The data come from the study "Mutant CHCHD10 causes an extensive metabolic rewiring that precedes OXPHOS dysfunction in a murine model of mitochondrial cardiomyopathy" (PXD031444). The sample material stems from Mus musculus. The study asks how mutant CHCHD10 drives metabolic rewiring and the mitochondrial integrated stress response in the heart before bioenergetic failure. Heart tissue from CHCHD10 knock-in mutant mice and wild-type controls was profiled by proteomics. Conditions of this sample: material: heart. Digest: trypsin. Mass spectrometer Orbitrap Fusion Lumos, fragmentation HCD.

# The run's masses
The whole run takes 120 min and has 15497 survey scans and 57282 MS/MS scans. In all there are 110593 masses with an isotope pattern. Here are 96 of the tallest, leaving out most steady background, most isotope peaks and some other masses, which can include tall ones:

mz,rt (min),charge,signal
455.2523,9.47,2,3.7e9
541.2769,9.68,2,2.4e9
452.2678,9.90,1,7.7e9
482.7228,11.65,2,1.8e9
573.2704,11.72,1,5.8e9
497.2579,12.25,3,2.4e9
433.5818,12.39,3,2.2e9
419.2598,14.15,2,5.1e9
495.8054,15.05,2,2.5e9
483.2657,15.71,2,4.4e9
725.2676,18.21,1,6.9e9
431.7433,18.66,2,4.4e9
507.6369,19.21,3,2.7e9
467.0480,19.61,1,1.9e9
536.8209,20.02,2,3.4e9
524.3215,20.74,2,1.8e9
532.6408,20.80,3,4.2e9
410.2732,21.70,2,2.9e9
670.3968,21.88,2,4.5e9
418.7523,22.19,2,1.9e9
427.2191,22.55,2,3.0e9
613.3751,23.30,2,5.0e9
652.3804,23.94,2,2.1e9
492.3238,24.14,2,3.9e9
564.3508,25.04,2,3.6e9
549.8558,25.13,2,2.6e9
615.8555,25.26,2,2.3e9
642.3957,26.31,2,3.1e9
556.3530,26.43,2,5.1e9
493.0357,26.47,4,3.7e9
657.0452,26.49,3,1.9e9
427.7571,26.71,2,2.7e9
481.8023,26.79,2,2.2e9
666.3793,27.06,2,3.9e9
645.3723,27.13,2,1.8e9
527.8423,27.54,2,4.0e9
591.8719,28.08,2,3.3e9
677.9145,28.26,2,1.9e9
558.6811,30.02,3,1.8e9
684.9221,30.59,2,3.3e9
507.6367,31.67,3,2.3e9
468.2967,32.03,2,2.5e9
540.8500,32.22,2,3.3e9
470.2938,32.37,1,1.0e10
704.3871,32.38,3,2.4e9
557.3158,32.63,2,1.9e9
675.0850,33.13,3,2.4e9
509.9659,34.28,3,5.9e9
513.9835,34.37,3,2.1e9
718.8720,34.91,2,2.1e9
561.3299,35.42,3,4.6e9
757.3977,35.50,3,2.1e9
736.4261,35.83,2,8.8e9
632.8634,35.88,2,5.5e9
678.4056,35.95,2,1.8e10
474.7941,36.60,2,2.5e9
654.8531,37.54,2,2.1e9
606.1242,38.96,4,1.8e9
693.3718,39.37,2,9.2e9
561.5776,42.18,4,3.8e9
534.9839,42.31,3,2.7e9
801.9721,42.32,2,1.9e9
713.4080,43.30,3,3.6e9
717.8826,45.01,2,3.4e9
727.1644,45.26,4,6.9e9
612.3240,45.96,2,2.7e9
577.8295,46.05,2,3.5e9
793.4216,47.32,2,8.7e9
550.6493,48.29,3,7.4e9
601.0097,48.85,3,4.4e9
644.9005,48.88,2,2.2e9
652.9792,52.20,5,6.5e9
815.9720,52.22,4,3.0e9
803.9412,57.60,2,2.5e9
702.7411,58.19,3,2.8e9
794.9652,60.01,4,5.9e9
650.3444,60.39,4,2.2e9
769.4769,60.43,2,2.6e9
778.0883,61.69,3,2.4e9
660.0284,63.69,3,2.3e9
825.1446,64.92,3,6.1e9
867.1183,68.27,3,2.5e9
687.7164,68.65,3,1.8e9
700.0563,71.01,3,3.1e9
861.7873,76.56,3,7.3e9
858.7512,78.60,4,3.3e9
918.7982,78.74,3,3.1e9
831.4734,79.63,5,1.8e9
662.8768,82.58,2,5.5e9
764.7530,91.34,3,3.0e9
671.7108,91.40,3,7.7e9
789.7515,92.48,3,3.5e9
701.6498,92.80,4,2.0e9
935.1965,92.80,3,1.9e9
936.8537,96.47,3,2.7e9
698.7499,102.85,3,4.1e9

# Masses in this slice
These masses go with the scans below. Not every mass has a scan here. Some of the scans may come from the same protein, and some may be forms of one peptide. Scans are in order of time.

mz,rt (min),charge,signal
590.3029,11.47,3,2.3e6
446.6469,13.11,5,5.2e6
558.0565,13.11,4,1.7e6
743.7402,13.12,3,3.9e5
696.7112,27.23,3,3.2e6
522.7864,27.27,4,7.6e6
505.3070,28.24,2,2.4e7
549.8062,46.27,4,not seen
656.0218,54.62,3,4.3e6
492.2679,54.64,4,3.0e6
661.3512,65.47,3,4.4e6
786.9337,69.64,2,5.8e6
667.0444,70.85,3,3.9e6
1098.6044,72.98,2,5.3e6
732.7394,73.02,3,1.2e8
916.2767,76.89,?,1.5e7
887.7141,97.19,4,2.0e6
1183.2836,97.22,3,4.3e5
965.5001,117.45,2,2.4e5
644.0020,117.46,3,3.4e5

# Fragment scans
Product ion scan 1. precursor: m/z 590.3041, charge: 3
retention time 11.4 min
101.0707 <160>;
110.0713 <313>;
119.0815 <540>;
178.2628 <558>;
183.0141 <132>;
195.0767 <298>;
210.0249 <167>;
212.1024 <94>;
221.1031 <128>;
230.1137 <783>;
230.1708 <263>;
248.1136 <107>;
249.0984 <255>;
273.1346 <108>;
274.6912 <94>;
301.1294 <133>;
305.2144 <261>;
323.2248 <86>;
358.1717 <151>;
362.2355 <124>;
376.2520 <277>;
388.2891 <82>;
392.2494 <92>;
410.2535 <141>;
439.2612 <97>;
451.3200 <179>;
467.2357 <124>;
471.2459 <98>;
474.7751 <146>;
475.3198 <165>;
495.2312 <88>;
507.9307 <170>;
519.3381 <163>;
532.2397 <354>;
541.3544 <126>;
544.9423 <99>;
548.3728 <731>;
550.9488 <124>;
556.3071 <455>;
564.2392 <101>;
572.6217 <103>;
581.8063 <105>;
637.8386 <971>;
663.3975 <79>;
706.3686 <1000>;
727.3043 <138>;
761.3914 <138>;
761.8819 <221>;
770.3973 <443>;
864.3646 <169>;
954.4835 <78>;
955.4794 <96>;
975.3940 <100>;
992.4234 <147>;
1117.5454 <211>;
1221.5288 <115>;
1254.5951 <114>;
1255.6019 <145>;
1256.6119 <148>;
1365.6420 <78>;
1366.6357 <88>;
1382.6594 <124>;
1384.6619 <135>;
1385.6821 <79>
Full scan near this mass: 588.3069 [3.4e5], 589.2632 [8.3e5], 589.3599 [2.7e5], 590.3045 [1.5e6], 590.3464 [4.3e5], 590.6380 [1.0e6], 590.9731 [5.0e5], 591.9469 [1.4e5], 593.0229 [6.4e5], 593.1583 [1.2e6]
Marked peaks: y1 at 451.32, y2 at 548.37, y2(2+) at 274.69, y3 at 663.40, y4(2+) at 410.25, y5(2+) at 474.78, y6(2+) at 556.31, y7(2+) at 637.84, y8(2+) at 706.37, y8(3+) at 471.25, y9(2+) at 770.40, b2 at 230.11, b3 at 358.17, b4 at 495.23, b9 at 1221.53, y9-H2O(2+) at 761.39, y9-NH3(2+) at 761.88, b2-H2O at 212.10, a4 at 467.24, int(HY-CO) at 273.13, int(HY) at 301.13, int(YERD) at 564.24, Q immonium at 101.07, H immonium at 110.07, whole tag at 305.21
Candidates, best first: {"TQQHYYERDPK(tmtpro)": 0.99}
Protein: Glycogen phosphorylase, brain form (Pygb, Q8CI94)

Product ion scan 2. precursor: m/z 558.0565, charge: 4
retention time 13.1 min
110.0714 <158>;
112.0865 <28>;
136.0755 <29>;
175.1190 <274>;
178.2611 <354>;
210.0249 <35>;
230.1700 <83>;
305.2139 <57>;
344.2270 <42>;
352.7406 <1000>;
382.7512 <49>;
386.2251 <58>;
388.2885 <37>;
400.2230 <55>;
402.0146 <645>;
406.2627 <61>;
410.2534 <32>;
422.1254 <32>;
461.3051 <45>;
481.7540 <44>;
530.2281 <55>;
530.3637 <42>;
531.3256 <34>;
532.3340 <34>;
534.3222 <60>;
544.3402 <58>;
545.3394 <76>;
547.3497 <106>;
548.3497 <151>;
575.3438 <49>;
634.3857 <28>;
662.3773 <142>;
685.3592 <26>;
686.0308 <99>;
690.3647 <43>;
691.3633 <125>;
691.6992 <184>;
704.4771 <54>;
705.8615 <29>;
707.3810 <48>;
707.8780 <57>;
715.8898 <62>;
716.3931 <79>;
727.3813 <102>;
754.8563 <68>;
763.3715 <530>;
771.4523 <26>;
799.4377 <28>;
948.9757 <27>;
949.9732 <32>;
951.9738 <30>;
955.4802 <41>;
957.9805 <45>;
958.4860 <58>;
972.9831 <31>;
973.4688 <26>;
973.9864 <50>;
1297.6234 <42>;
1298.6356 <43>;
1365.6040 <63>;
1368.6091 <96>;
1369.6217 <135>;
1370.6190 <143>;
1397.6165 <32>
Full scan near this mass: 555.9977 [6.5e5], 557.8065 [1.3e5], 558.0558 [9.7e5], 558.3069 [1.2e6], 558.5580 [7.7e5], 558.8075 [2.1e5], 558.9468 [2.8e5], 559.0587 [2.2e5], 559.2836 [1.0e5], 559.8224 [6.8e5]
Marked peaks: y1 at 175.12, y3 at 704.48, y3(2+) at 352.74, y4(2+) at 410.25, y8(2+) at 715.89, b1 at 406.26, b2 at 534.32, b3 at 662.38, b4 at 799.44, b4(2+) at 400.22, b5(2+) at 481.75, b8(2+) at 705.86, b9(2+) at 763.37, y3-NH3(2+) at 344.23, y8-NH3(2+) at 707.38, b9-NH3(2+) at 754.86, a3 at 634.39, int(PK(tmtpro)) at 530.36, H immonium at 110.07, R-NH3 immonium at 112.09, Y immonium at 136.08, whole tag at 305.21, y8-NH3(2+) 13C at 707.88, y8(2+) 13C at 716.39
Candidates, best first: {"(tmtpro)-TQQHYYERDPK(tmtpro)R": 0.99}
Protein: Glycogen phosphorylase, brain form (Pygb, Q8CI94)

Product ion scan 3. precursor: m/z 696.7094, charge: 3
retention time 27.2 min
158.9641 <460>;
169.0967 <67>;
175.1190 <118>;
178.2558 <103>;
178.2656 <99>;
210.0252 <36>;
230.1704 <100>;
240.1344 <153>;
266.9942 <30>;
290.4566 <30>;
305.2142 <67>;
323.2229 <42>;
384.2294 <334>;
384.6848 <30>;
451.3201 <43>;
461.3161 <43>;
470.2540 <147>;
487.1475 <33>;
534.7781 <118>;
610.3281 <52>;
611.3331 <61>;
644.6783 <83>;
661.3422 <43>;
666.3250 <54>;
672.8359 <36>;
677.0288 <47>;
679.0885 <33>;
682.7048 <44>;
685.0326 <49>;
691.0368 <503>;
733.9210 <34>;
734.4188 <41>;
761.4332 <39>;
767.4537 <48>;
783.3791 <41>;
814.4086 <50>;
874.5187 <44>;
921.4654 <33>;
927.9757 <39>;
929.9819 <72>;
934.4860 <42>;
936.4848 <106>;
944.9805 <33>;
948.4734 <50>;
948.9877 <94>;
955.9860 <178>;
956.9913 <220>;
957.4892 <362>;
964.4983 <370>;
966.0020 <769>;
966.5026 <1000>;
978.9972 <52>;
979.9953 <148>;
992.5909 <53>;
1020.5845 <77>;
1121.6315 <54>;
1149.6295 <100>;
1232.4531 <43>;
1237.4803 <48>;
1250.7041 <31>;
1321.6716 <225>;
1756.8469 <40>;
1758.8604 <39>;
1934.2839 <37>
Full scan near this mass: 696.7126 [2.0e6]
Marked peaks: y1 at 175.12, y3 at 767.45, y3(2+) at 384.23, y5(2+) at 470.25, y6(2+) at 534.78, y11(2+) at 814.41, b1 at 461.32, b6 at 1020.58, b7 at 1149.63, b9 at 1321.67, b9(2+) at 661.34, b4-NH3 at 761.43, b5-NH3 at 874.52, b11-NH3(2+) at 948.99, a6 at 992.59, a7 at 1121.63, prec-NH3(3+) at 691.04, whole tag at 305.21
Candidates, best first: {"(tmtpro)-RMSVIEEGDC(cam)K(tmtpro)R": 0.90}
Protein: Glycogen phosphorylase, brain form (Pygb, Q8CI94)

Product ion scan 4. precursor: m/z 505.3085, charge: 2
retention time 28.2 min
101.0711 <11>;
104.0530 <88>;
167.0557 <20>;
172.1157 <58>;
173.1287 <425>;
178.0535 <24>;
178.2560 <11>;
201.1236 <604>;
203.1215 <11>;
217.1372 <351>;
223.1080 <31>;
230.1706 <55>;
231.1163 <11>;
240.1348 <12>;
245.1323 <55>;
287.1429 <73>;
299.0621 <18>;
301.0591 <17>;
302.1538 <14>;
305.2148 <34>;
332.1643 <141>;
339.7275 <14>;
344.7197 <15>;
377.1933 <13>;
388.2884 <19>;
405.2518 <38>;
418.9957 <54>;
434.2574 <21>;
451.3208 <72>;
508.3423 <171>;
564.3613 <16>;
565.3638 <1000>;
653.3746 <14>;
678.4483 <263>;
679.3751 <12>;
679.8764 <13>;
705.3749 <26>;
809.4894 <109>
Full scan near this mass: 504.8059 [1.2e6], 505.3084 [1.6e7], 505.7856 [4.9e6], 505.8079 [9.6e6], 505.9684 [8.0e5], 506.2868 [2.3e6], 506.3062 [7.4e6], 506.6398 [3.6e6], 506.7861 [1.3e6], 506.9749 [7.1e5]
Marked peaks: y1 at 451.32, y2 at 508.34, y3 at 565.36, y4 at 678.45, y4(2+) at 339.73, y5 at 809.49, y5(2+) at 405.25, b2 at 201.12, b3 at 332.16, a2 at 173.13, int(VM-CO) at 203.12, int(MI-CO) at 217.14, int(VM) at 231.12, int(MI) at 245.13, int(MIG) at 302.15, M immonium at 104.05, whole tag at 305.21
Candidates, best first: {"TVMIGGK(tmtpro)": 0.98}
Protein: Glycogen phosphorylase, brain form (Pygb, Q8CI94)

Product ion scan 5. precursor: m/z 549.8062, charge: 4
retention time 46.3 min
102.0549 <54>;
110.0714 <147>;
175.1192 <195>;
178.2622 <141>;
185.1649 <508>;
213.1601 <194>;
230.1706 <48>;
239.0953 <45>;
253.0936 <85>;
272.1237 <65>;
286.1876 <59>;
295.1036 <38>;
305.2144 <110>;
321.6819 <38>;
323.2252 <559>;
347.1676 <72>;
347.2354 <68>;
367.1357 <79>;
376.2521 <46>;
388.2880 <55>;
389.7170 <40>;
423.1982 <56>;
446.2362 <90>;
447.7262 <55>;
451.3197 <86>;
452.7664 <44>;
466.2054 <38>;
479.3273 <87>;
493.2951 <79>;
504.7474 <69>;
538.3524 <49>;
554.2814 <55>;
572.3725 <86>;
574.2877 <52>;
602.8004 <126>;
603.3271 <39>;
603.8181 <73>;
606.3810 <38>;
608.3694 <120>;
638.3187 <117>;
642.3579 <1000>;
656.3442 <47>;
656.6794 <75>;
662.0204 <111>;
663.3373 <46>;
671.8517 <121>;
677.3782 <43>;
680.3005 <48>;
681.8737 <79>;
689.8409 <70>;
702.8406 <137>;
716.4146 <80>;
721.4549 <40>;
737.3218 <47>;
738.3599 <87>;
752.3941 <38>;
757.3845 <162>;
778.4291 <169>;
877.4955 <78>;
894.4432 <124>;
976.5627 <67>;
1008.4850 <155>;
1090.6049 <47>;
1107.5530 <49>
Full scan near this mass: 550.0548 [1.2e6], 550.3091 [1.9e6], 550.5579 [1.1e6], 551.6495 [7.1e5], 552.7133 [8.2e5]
Marked peaks: y1 at 175.12, y3 at 347.17, y4 at 446.24, y6 at 642.36, y6(2+) at 321.68, y7 at 757.38, y8 at 894.44, y8(2+) at 447.73, y9 at 1008.49, y9(2+) at 504.75, y10 at 1107.55, y10(2+) at 554.28, y11(2+) at 603.82, y13(2+) at 689.84, int(GDV) at 272.12, int(NHD) at 367.14, int(VNHD) at 466.21, H immonium at 110.07, whole tag at 305.21
Candidates, best first: {"(tmtpro)-LVTSIGDVVNHDPVVGDR": 0.99}
Protein: Glycogen phosphorylase, brain form (Pygb, Q8CI94)

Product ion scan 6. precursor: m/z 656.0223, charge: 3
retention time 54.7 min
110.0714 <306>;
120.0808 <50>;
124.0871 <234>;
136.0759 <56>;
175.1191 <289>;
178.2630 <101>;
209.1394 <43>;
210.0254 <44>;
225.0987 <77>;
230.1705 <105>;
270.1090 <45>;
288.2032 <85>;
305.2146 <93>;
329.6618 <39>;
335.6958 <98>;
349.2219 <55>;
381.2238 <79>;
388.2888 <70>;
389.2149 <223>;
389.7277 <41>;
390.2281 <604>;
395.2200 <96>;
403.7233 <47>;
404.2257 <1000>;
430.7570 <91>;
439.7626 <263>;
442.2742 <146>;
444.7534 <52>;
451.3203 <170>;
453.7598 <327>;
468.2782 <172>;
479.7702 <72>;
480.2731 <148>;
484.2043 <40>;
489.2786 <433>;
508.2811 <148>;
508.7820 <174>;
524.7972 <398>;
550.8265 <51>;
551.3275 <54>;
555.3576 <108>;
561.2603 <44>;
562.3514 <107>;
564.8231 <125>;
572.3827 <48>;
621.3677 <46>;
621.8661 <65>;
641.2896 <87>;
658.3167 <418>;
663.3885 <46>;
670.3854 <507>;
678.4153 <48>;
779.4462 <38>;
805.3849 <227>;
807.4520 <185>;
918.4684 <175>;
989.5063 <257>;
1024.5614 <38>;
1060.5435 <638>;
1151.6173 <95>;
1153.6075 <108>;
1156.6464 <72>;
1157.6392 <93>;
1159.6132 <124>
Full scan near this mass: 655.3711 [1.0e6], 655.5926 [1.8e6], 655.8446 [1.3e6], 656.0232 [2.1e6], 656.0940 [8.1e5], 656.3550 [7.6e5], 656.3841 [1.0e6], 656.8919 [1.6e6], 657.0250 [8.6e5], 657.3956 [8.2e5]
Marked peaks: y1 at 175.12, y3 at 389.21, y5 at 561.26, y6 at 658.32, y6(2+) at 329.66, y7 at 805.38, y8 at 918.47, y9 at 989.51, y10 at 1060.54, y11 at 1159.61, b1 at 442.27, b2 at 555.36, b3 at 670.39, b3(2+) at 335.70, b4 at 807.45, b4(2+) at 404.23, b5(2+) at 453.76, b6(2+) at 489.28, b7(2+) at 524.80, y6-NH3 at 641.29, b4-H2O(2+) at 395.22, b5-H2O(2+) at 444.75, b6-H2O(2+) at 480.27, a4 at 779.45, int(PGD) at 270.11, int(PGDVD) at 484.20, H immonium at 110.07, F immonium at 120.08, whole tag at 305.21
Candidates, best first: {"(tmtpro)-HLDHVAALFPGDVDR": 0.99}
Protein: Glycogen phosphorylase, brain form (Pygb, Q8CI94)

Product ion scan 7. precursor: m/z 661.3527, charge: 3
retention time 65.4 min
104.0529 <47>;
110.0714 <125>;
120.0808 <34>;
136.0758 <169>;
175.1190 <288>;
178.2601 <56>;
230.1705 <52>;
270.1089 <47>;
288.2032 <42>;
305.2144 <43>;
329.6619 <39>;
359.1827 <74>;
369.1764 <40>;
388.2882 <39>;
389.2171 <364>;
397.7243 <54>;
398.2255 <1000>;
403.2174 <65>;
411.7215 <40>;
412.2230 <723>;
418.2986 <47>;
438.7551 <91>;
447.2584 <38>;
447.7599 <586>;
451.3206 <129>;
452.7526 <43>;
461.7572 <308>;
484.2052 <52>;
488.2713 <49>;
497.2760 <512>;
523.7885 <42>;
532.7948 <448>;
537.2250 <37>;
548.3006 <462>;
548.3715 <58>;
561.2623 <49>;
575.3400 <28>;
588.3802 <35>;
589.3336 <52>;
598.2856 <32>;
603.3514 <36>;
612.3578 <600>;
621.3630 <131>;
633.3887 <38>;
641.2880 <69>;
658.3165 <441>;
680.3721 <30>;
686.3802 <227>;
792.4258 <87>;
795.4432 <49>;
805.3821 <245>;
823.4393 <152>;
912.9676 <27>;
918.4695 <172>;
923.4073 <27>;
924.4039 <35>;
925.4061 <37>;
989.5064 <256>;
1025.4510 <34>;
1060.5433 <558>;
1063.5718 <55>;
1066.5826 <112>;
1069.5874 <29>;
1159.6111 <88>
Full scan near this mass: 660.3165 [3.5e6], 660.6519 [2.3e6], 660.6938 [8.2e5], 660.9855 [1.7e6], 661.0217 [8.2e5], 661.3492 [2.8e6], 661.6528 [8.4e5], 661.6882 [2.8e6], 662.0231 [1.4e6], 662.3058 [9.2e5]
Against scan 6, the neutral mass is about 15.99 Da heavier. Shared peaks include scan 6's y5, y6, y6(2+), y7, y8, y9, y10 and y11. Moved by the same mass, divided by the ion's charge: that scan's b3 to 686.38, b4 to 823.44, b4(2+) to 412.22, b5(2+) to 461.76, b6(2+) to 497.28.
Marked peaks: y1 at 175.12, y3 at 389.22, y5 at 561.26, y6 at 658.32, y6(2+) at 329.66, y7 at 805.38, y8 at 918.47, y9 at 989.51, y10 at 1060.54, y11 at 1159.61, b3 at 686.38, b4 at 823.44, b4(2+) at 412.22, b5(2+) at 461.76, b6(2+) at 497.28, b7(2+) at 532.79, b8(2+) at 589.33, y6-NH3 at 641.29, b4-H2O(2+) at 403.22, b5-H2O(2+) at 452.75, b6-H2O(2+) at 488.27, b7-H2O(2+) at 523.79, a4 at 795.44, int(PGD) at 270.11, int(PGDV) at 369.18, int(PGDVD) at 484.21, H immonium at 110.07, F immonium at 120.08, whole tag at 305.21
Candidates, best first: {"(tmtpro)-H(ox)LDHVAALFPGDVDR": 0.70}
Protein: Glycogen phosphorylase, brain form (Pygb, Q8CI94), if the peptide is right

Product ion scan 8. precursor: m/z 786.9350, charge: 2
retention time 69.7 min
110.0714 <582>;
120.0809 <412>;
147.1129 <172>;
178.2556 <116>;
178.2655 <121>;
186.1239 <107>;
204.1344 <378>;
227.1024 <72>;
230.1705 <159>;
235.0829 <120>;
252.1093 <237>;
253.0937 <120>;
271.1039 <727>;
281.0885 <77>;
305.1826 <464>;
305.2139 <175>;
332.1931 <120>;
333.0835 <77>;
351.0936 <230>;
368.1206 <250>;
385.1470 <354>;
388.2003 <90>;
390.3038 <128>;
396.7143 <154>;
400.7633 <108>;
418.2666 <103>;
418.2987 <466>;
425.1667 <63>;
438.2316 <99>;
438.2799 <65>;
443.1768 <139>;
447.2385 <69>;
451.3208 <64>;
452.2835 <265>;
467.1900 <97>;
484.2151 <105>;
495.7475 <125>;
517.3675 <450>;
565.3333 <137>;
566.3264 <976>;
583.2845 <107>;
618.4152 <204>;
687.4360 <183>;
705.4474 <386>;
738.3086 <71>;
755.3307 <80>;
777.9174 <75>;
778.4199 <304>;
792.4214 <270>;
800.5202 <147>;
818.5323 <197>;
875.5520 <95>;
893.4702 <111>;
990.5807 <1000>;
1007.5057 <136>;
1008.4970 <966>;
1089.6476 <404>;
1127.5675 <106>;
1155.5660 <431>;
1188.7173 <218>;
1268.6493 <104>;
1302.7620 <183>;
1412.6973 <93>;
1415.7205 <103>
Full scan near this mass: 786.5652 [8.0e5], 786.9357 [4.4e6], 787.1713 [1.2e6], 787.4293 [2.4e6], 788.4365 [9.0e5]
Relative to scan 5, the neutral mass is about 623.34 Da lighter. Moved by the same mass: scan 5's y8 to 271.10 (y2 here), y9 to 385.15 (y3 here), y10 to 484.22 (y4 here).
Marked peaks: y2 at 271.10, y3 at 385.15, y4 at 484.22, y5 at 583.28, y7 at 755.33, y11 at 1155.57, b1 at 418.30, b2 at 517.37, b3 at 618.42, b4 at 705.45, b5 at 818.53, b6 at 875.55, b7 at 990.58, b8 at 1089.65, b9 at 1188.72, b10 at 1302.76, y2-H2O at 253.09, y3-NH3 at 368.12, y4-NH3 at 467.19, y7-NH3 at 738.31, b4-H2O at 687.44, b5-H2O at 800.52, a1 at 390.30, prec-NH3(2+) at 778.42, int(NH) at 252.11, H immonium at 110.07, whole tag at 305.21
Candidates, best first: {"(tmtpro)-LVTSIGDVVNHD": 0.99}
Protein: Glycogen phosphorylase, brain form (Pygb, Q8CI94)

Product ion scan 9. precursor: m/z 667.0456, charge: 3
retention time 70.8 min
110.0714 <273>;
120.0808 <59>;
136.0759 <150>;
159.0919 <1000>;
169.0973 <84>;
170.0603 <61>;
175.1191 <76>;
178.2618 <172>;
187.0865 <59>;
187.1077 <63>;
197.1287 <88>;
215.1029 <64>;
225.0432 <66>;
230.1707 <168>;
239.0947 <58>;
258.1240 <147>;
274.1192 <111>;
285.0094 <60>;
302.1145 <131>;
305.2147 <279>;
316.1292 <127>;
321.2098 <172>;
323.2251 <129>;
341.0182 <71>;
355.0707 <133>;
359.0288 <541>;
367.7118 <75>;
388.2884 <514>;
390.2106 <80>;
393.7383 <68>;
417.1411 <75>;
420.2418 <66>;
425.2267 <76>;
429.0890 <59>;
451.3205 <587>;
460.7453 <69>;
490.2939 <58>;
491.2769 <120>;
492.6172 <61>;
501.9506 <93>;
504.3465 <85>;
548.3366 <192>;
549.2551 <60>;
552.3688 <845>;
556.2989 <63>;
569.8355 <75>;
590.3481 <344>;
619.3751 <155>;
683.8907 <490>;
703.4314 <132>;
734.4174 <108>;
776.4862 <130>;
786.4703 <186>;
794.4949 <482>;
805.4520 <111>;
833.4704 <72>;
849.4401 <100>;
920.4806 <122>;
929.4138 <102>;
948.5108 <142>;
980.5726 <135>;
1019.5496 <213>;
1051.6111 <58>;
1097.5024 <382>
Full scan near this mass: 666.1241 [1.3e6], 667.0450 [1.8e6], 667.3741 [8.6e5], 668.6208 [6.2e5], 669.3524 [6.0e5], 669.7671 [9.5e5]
Marked peaks: y1 at 451.32, y2 at 552.37, y4 at 794.49, y5 at 980.57, y6 at 1051.61, b2 at 215.10, b5 at 948.51, b6 at 1019.55, y4-H2O at 776.49, a2 at 187.11, int(DWD) at 417.14, int(DK(tmtpro)A) at 619.38, int(WDK(tmtpro)) at 734.42, int(WDK(tmtpro)A) at 805.45, int(DWDK(tmtpro)) at 849.44, W immonium at 159.09, whole tag at 305.21
Candidates, best first: {"VDWDK(tmtpro)AWEITK(tmtpro)": 0.99}
Protein: Glycogen phosphorylase, brain form (Pygb, Q8CI94)

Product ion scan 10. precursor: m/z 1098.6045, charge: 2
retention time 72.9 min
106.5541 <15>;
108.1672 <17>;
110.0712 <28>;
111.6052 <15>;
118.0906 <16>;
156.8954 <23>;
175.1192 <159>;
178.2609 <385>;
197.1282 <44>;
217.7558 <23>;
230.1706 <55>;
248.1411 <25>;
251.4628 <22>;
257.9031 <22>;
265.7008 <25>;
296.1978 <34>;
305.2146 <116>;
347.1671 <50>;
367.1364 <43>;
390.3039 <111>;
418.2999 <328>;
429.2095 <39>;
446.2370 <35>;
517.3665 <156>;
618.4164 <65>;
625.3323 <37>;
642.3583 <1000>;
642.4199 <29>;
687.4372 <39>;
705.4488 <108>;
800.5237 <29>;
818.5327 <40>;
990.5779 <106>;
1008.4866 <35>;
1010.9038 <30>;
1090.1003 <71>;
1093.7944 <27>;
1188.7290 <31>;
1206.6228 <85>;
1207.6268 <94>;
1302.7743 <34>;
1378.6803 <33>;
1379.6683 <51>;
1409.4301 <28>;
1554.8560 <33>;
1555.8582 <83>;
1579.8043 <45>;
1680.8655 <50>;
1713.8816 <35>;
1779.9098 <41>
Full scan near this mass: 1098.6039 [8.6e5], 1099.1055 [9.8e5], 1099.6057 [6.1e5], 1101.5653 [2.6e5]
Same neutral mass as scan 5, at another charge, but 27 min later. Shared peaks include that scan's y1, y3, y4, y6 and y9.
Marked peaks: y1 at 175.12, y3 at 347.17, y4 at 446.24, y6 at 642.36, y9 at 1008.49, y11 at 1206.62, y13 at 1378.68, b1 at 418.30, b2 at 517.37, b3 at 618.42, b4 at 705.45, b5 at 818.53, b7 at 990.58, b9 at 1188.73, b10 at 1302.77, b12 at 1554.86, y4-NH3 at 429.21, y6-NH3 at 625.33, b4-H2O at 687.44, b5-H2O at 800.52, a1 at 390.30, prec-NH3(2+) at 1090.10, int(PV) at 197.13, int(PVV) at 296.20, int(NHD) at 367.14, H immonium at 110.07, whole tag at 305.21, y11 13C at 1207.63
Candidates, best first: {"(tmtpro)-LVTSIGDVVNHDPVVGDR": 0.99}
Protein: Glycogen phosphorylase, brain form (Pygb, Q8CI94)

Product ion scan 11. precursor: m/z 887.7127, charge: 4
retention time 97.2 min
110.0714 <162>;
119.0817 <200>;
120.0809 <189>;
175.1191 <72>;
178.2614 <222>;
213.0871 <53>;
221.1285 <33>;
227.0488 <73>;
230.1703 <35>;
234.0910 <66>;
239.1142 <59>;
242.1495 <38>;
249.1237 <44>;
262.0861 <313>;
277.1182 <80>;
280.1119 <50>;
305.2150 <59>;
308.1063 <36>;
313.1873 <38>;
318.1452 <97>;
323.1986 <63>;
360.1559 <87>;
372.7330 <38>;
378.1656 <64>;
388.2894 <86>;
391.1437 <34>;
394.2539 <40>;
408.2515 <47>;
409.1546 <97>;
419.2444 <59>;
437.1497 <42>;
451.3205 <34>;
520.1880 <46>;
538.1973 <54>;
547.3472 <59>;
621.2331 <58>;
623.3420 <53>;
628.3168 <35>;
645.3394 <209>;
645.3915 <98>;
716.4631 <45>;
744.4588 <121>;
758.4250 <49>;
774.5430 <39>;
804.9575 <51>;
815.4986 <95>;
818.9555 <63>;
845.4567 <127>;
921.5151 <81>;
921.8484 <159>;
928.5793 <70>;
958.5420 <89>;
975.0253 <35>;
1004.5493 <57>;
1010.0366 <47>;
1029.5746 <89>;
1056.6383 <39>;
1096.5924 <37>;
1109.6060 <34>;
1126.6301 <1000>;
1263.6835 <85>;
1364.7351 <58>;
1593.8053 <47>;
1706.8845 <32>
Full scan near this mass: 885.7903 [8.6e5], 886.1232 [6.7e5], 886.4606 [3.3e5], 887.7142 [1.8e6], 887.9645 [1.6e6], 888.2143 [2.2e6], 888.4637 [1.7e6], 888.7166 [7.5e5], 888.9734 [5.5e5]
Marked peaks: y1 at 175.12, y3 at 419.24, y5 at 645.34, y6 at 758.43, y7 at 845.46, y8 at 958.54, y9 at 1029.57, y10 at 1126.63, y11 at 1263.68, y12 at 1364.74, y14 at 1593.81, y15 at 1706.88, y18(2+) at 1010.04, y22(3+) at 921.52, b2 at 262.09, b3 at 409.15, b4 at 538.20, y5-NH3 at 628.32, y10-NH3 at 1109.61, y11-H2O(2+) at 623.34, b3-H2O at 391.14, b4-H2O at 520.19, b5-H2O at 621.23, a2 at 234.09, int(PD) at 213.09, int(TF-CO) at 221.13, int(TH) at 239.11, int(IQ) at 242.15, int(TF) at 249.12, int(FE) at 277.12, int(C(cam)F-CO) at 280.11, int(C(cam)F) at 308.11, int(AIQ) at 313.19, int(FPD) at 360.16, int(FET) at 378.17, int(C(cam)FE) at 437.15, int(PDK(tmtpro)) at 645.39, int(PDK(tmtpro)V) at 744.46, int(PDK(tmtpro)VA) at 815.50, int(PDK(tmtpro)VAI) at 928.58, H immonium at 110.07, F immonium at 120.08, whole tag at 305.22, y22(3+) 13C at 921.85
Candidates, best first: {"TC(cam)FETFPDK(tmtpro)VAIQLNDTHPALSIPELMR": 0.99}
Protein: Glycogen phosphorylase, brain form (Pygb, Q8CI94)

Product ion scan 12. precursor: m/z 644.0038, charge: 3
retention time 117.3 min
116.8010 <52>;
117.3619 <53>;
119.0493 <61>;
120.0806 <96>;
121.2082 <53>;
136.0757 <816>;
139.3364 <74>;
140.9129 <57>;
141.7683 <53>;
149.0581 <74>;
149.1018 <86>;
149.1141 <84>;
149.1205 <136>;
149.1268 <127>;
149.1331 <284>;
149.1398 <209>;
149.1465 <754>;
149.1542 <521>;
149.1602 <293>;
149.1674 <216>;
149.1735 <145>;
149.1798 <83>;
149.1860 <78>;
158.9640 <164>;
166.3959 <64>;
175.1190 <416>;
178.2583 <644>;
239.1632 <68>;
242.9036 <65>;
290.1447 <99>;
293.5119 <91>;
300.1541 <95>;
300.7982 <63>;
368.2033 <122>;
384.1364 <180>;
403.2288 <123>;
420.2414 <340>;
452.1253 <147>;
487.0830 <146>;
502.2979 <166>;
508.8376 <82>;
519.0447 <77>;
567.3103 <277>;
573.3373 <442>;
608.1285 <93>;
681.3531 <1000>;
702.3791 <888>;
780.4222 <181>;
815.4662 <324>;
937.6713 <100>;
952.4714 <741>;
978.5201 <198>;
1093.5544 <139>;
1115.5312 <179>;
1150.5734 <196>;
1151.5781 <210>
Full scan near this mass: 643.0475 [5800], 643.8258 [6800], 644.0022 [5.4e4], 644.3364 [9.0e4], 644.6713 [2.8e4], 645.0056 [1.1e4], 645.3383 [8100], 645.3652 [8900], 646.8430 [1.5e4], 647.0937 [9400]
Marked peaks: y1 at 175.12, y2 at 290.14, y3 at 403.23, y4 at 502.30, y5 at 573.34, y6 at 702.38, y7 at 815.47, y8 at 978.52, y9 at 1093.55, y10 at 1150.57, b1 at 420.24, b2 at 567.31, b3 at 681.35, b4 at 780.42, b6 at 952.47, b7 at 1115.53, int(EAV) at 300.15, F immonium at 120.08, Y immonium at 136.08, y10 13C at 1151.58
Candidates, best first: {"(tmtpro)-DFNVGDYIEAVLDR": 0.99}
Protein: Glycogen phosphorylase, brain form (Pygb, Q8CI94)

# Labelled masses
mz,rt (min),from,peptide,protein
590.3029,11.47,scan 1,TQQHYYERDPK(tmtpro),Pygb
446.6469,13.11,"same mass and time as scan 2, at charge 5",(tmtpro)-TQQHYYERDPK(tmtpro)R,Pygb
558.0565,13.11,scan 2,(tmtpro)-TQQHYYERDPK(tmtpro)R,Pygb
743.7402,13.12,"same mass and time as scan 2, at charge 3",(tmtpro)-TQQHYYERDPK(tmtpro)R,Pygb
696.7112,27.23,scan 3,(tmtpro)-RMSVIEEGDC(cam)K(tmtpro)R,Pygb
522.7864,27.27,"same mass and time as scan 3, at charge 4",(tmtpro)-RMSVIEEGDC(cam)K(tmtpro)R,Pygb
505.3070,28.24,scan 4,TVMIGGK(tmtpro),Pygb
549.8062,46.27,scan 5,(tmtpro)-LVTSIGDVVNHDPVVGDR,Pygb
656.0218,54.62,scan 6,(tmtpro)-HLDHVAALFPGDVDR,Pygb
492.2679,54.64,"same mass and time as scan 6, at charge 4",(tmtpro)-HLDHVAALFPGDVDR,Pygb
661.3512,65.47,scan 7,(tmtpro)-H(ox)LDHVAALFPGDVDR (uncertain),"Pygb, if the peptide is right"
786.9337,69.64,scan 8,(tmtpro)-LVTSIGDVVNHD,Pygb
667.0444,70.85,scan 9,VDWDK(tmtpro)AWEITK(tmtpro),Pygb
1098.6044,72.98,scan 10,(tmtpro)-LVTSIGDVVNHDPVVGDR,Pygb
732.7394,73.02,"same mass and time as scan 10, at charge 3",(tmtpro)-LVTSIGDVVNHDPVVGDR,Pygb
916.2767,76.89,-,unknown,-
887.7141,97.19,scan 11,TC(cam)FETFPDK(tmtpro)VAIQLNDTHPALSIPELMR,Pygb
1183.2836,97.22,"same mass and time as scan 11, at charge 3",TC(cam)FETFPDK(tmtpro)VAIQLNDTHPALSIPELMR,Pygb
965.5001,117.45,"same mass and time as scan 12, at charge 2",(tmtpro)-DFNVGDYIEAVLDR,Pygb
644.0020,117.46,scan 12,(tmtpro)-DFNVGDYIEAVLDR,Pygb

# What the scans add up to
- Scans 1, 2, 3, 4, 5, 6, 8, 9, 10, 11 and 12: 10 peptides of Glycogen phosphorylase, brain form (Pygb, Q8CI94). These scans cover residues 71-82, 257-270, 325-352, 360-370, 411-425, 428-439, 603-609 and 623-640 of its 843 residues. Scan 7 may belong here too.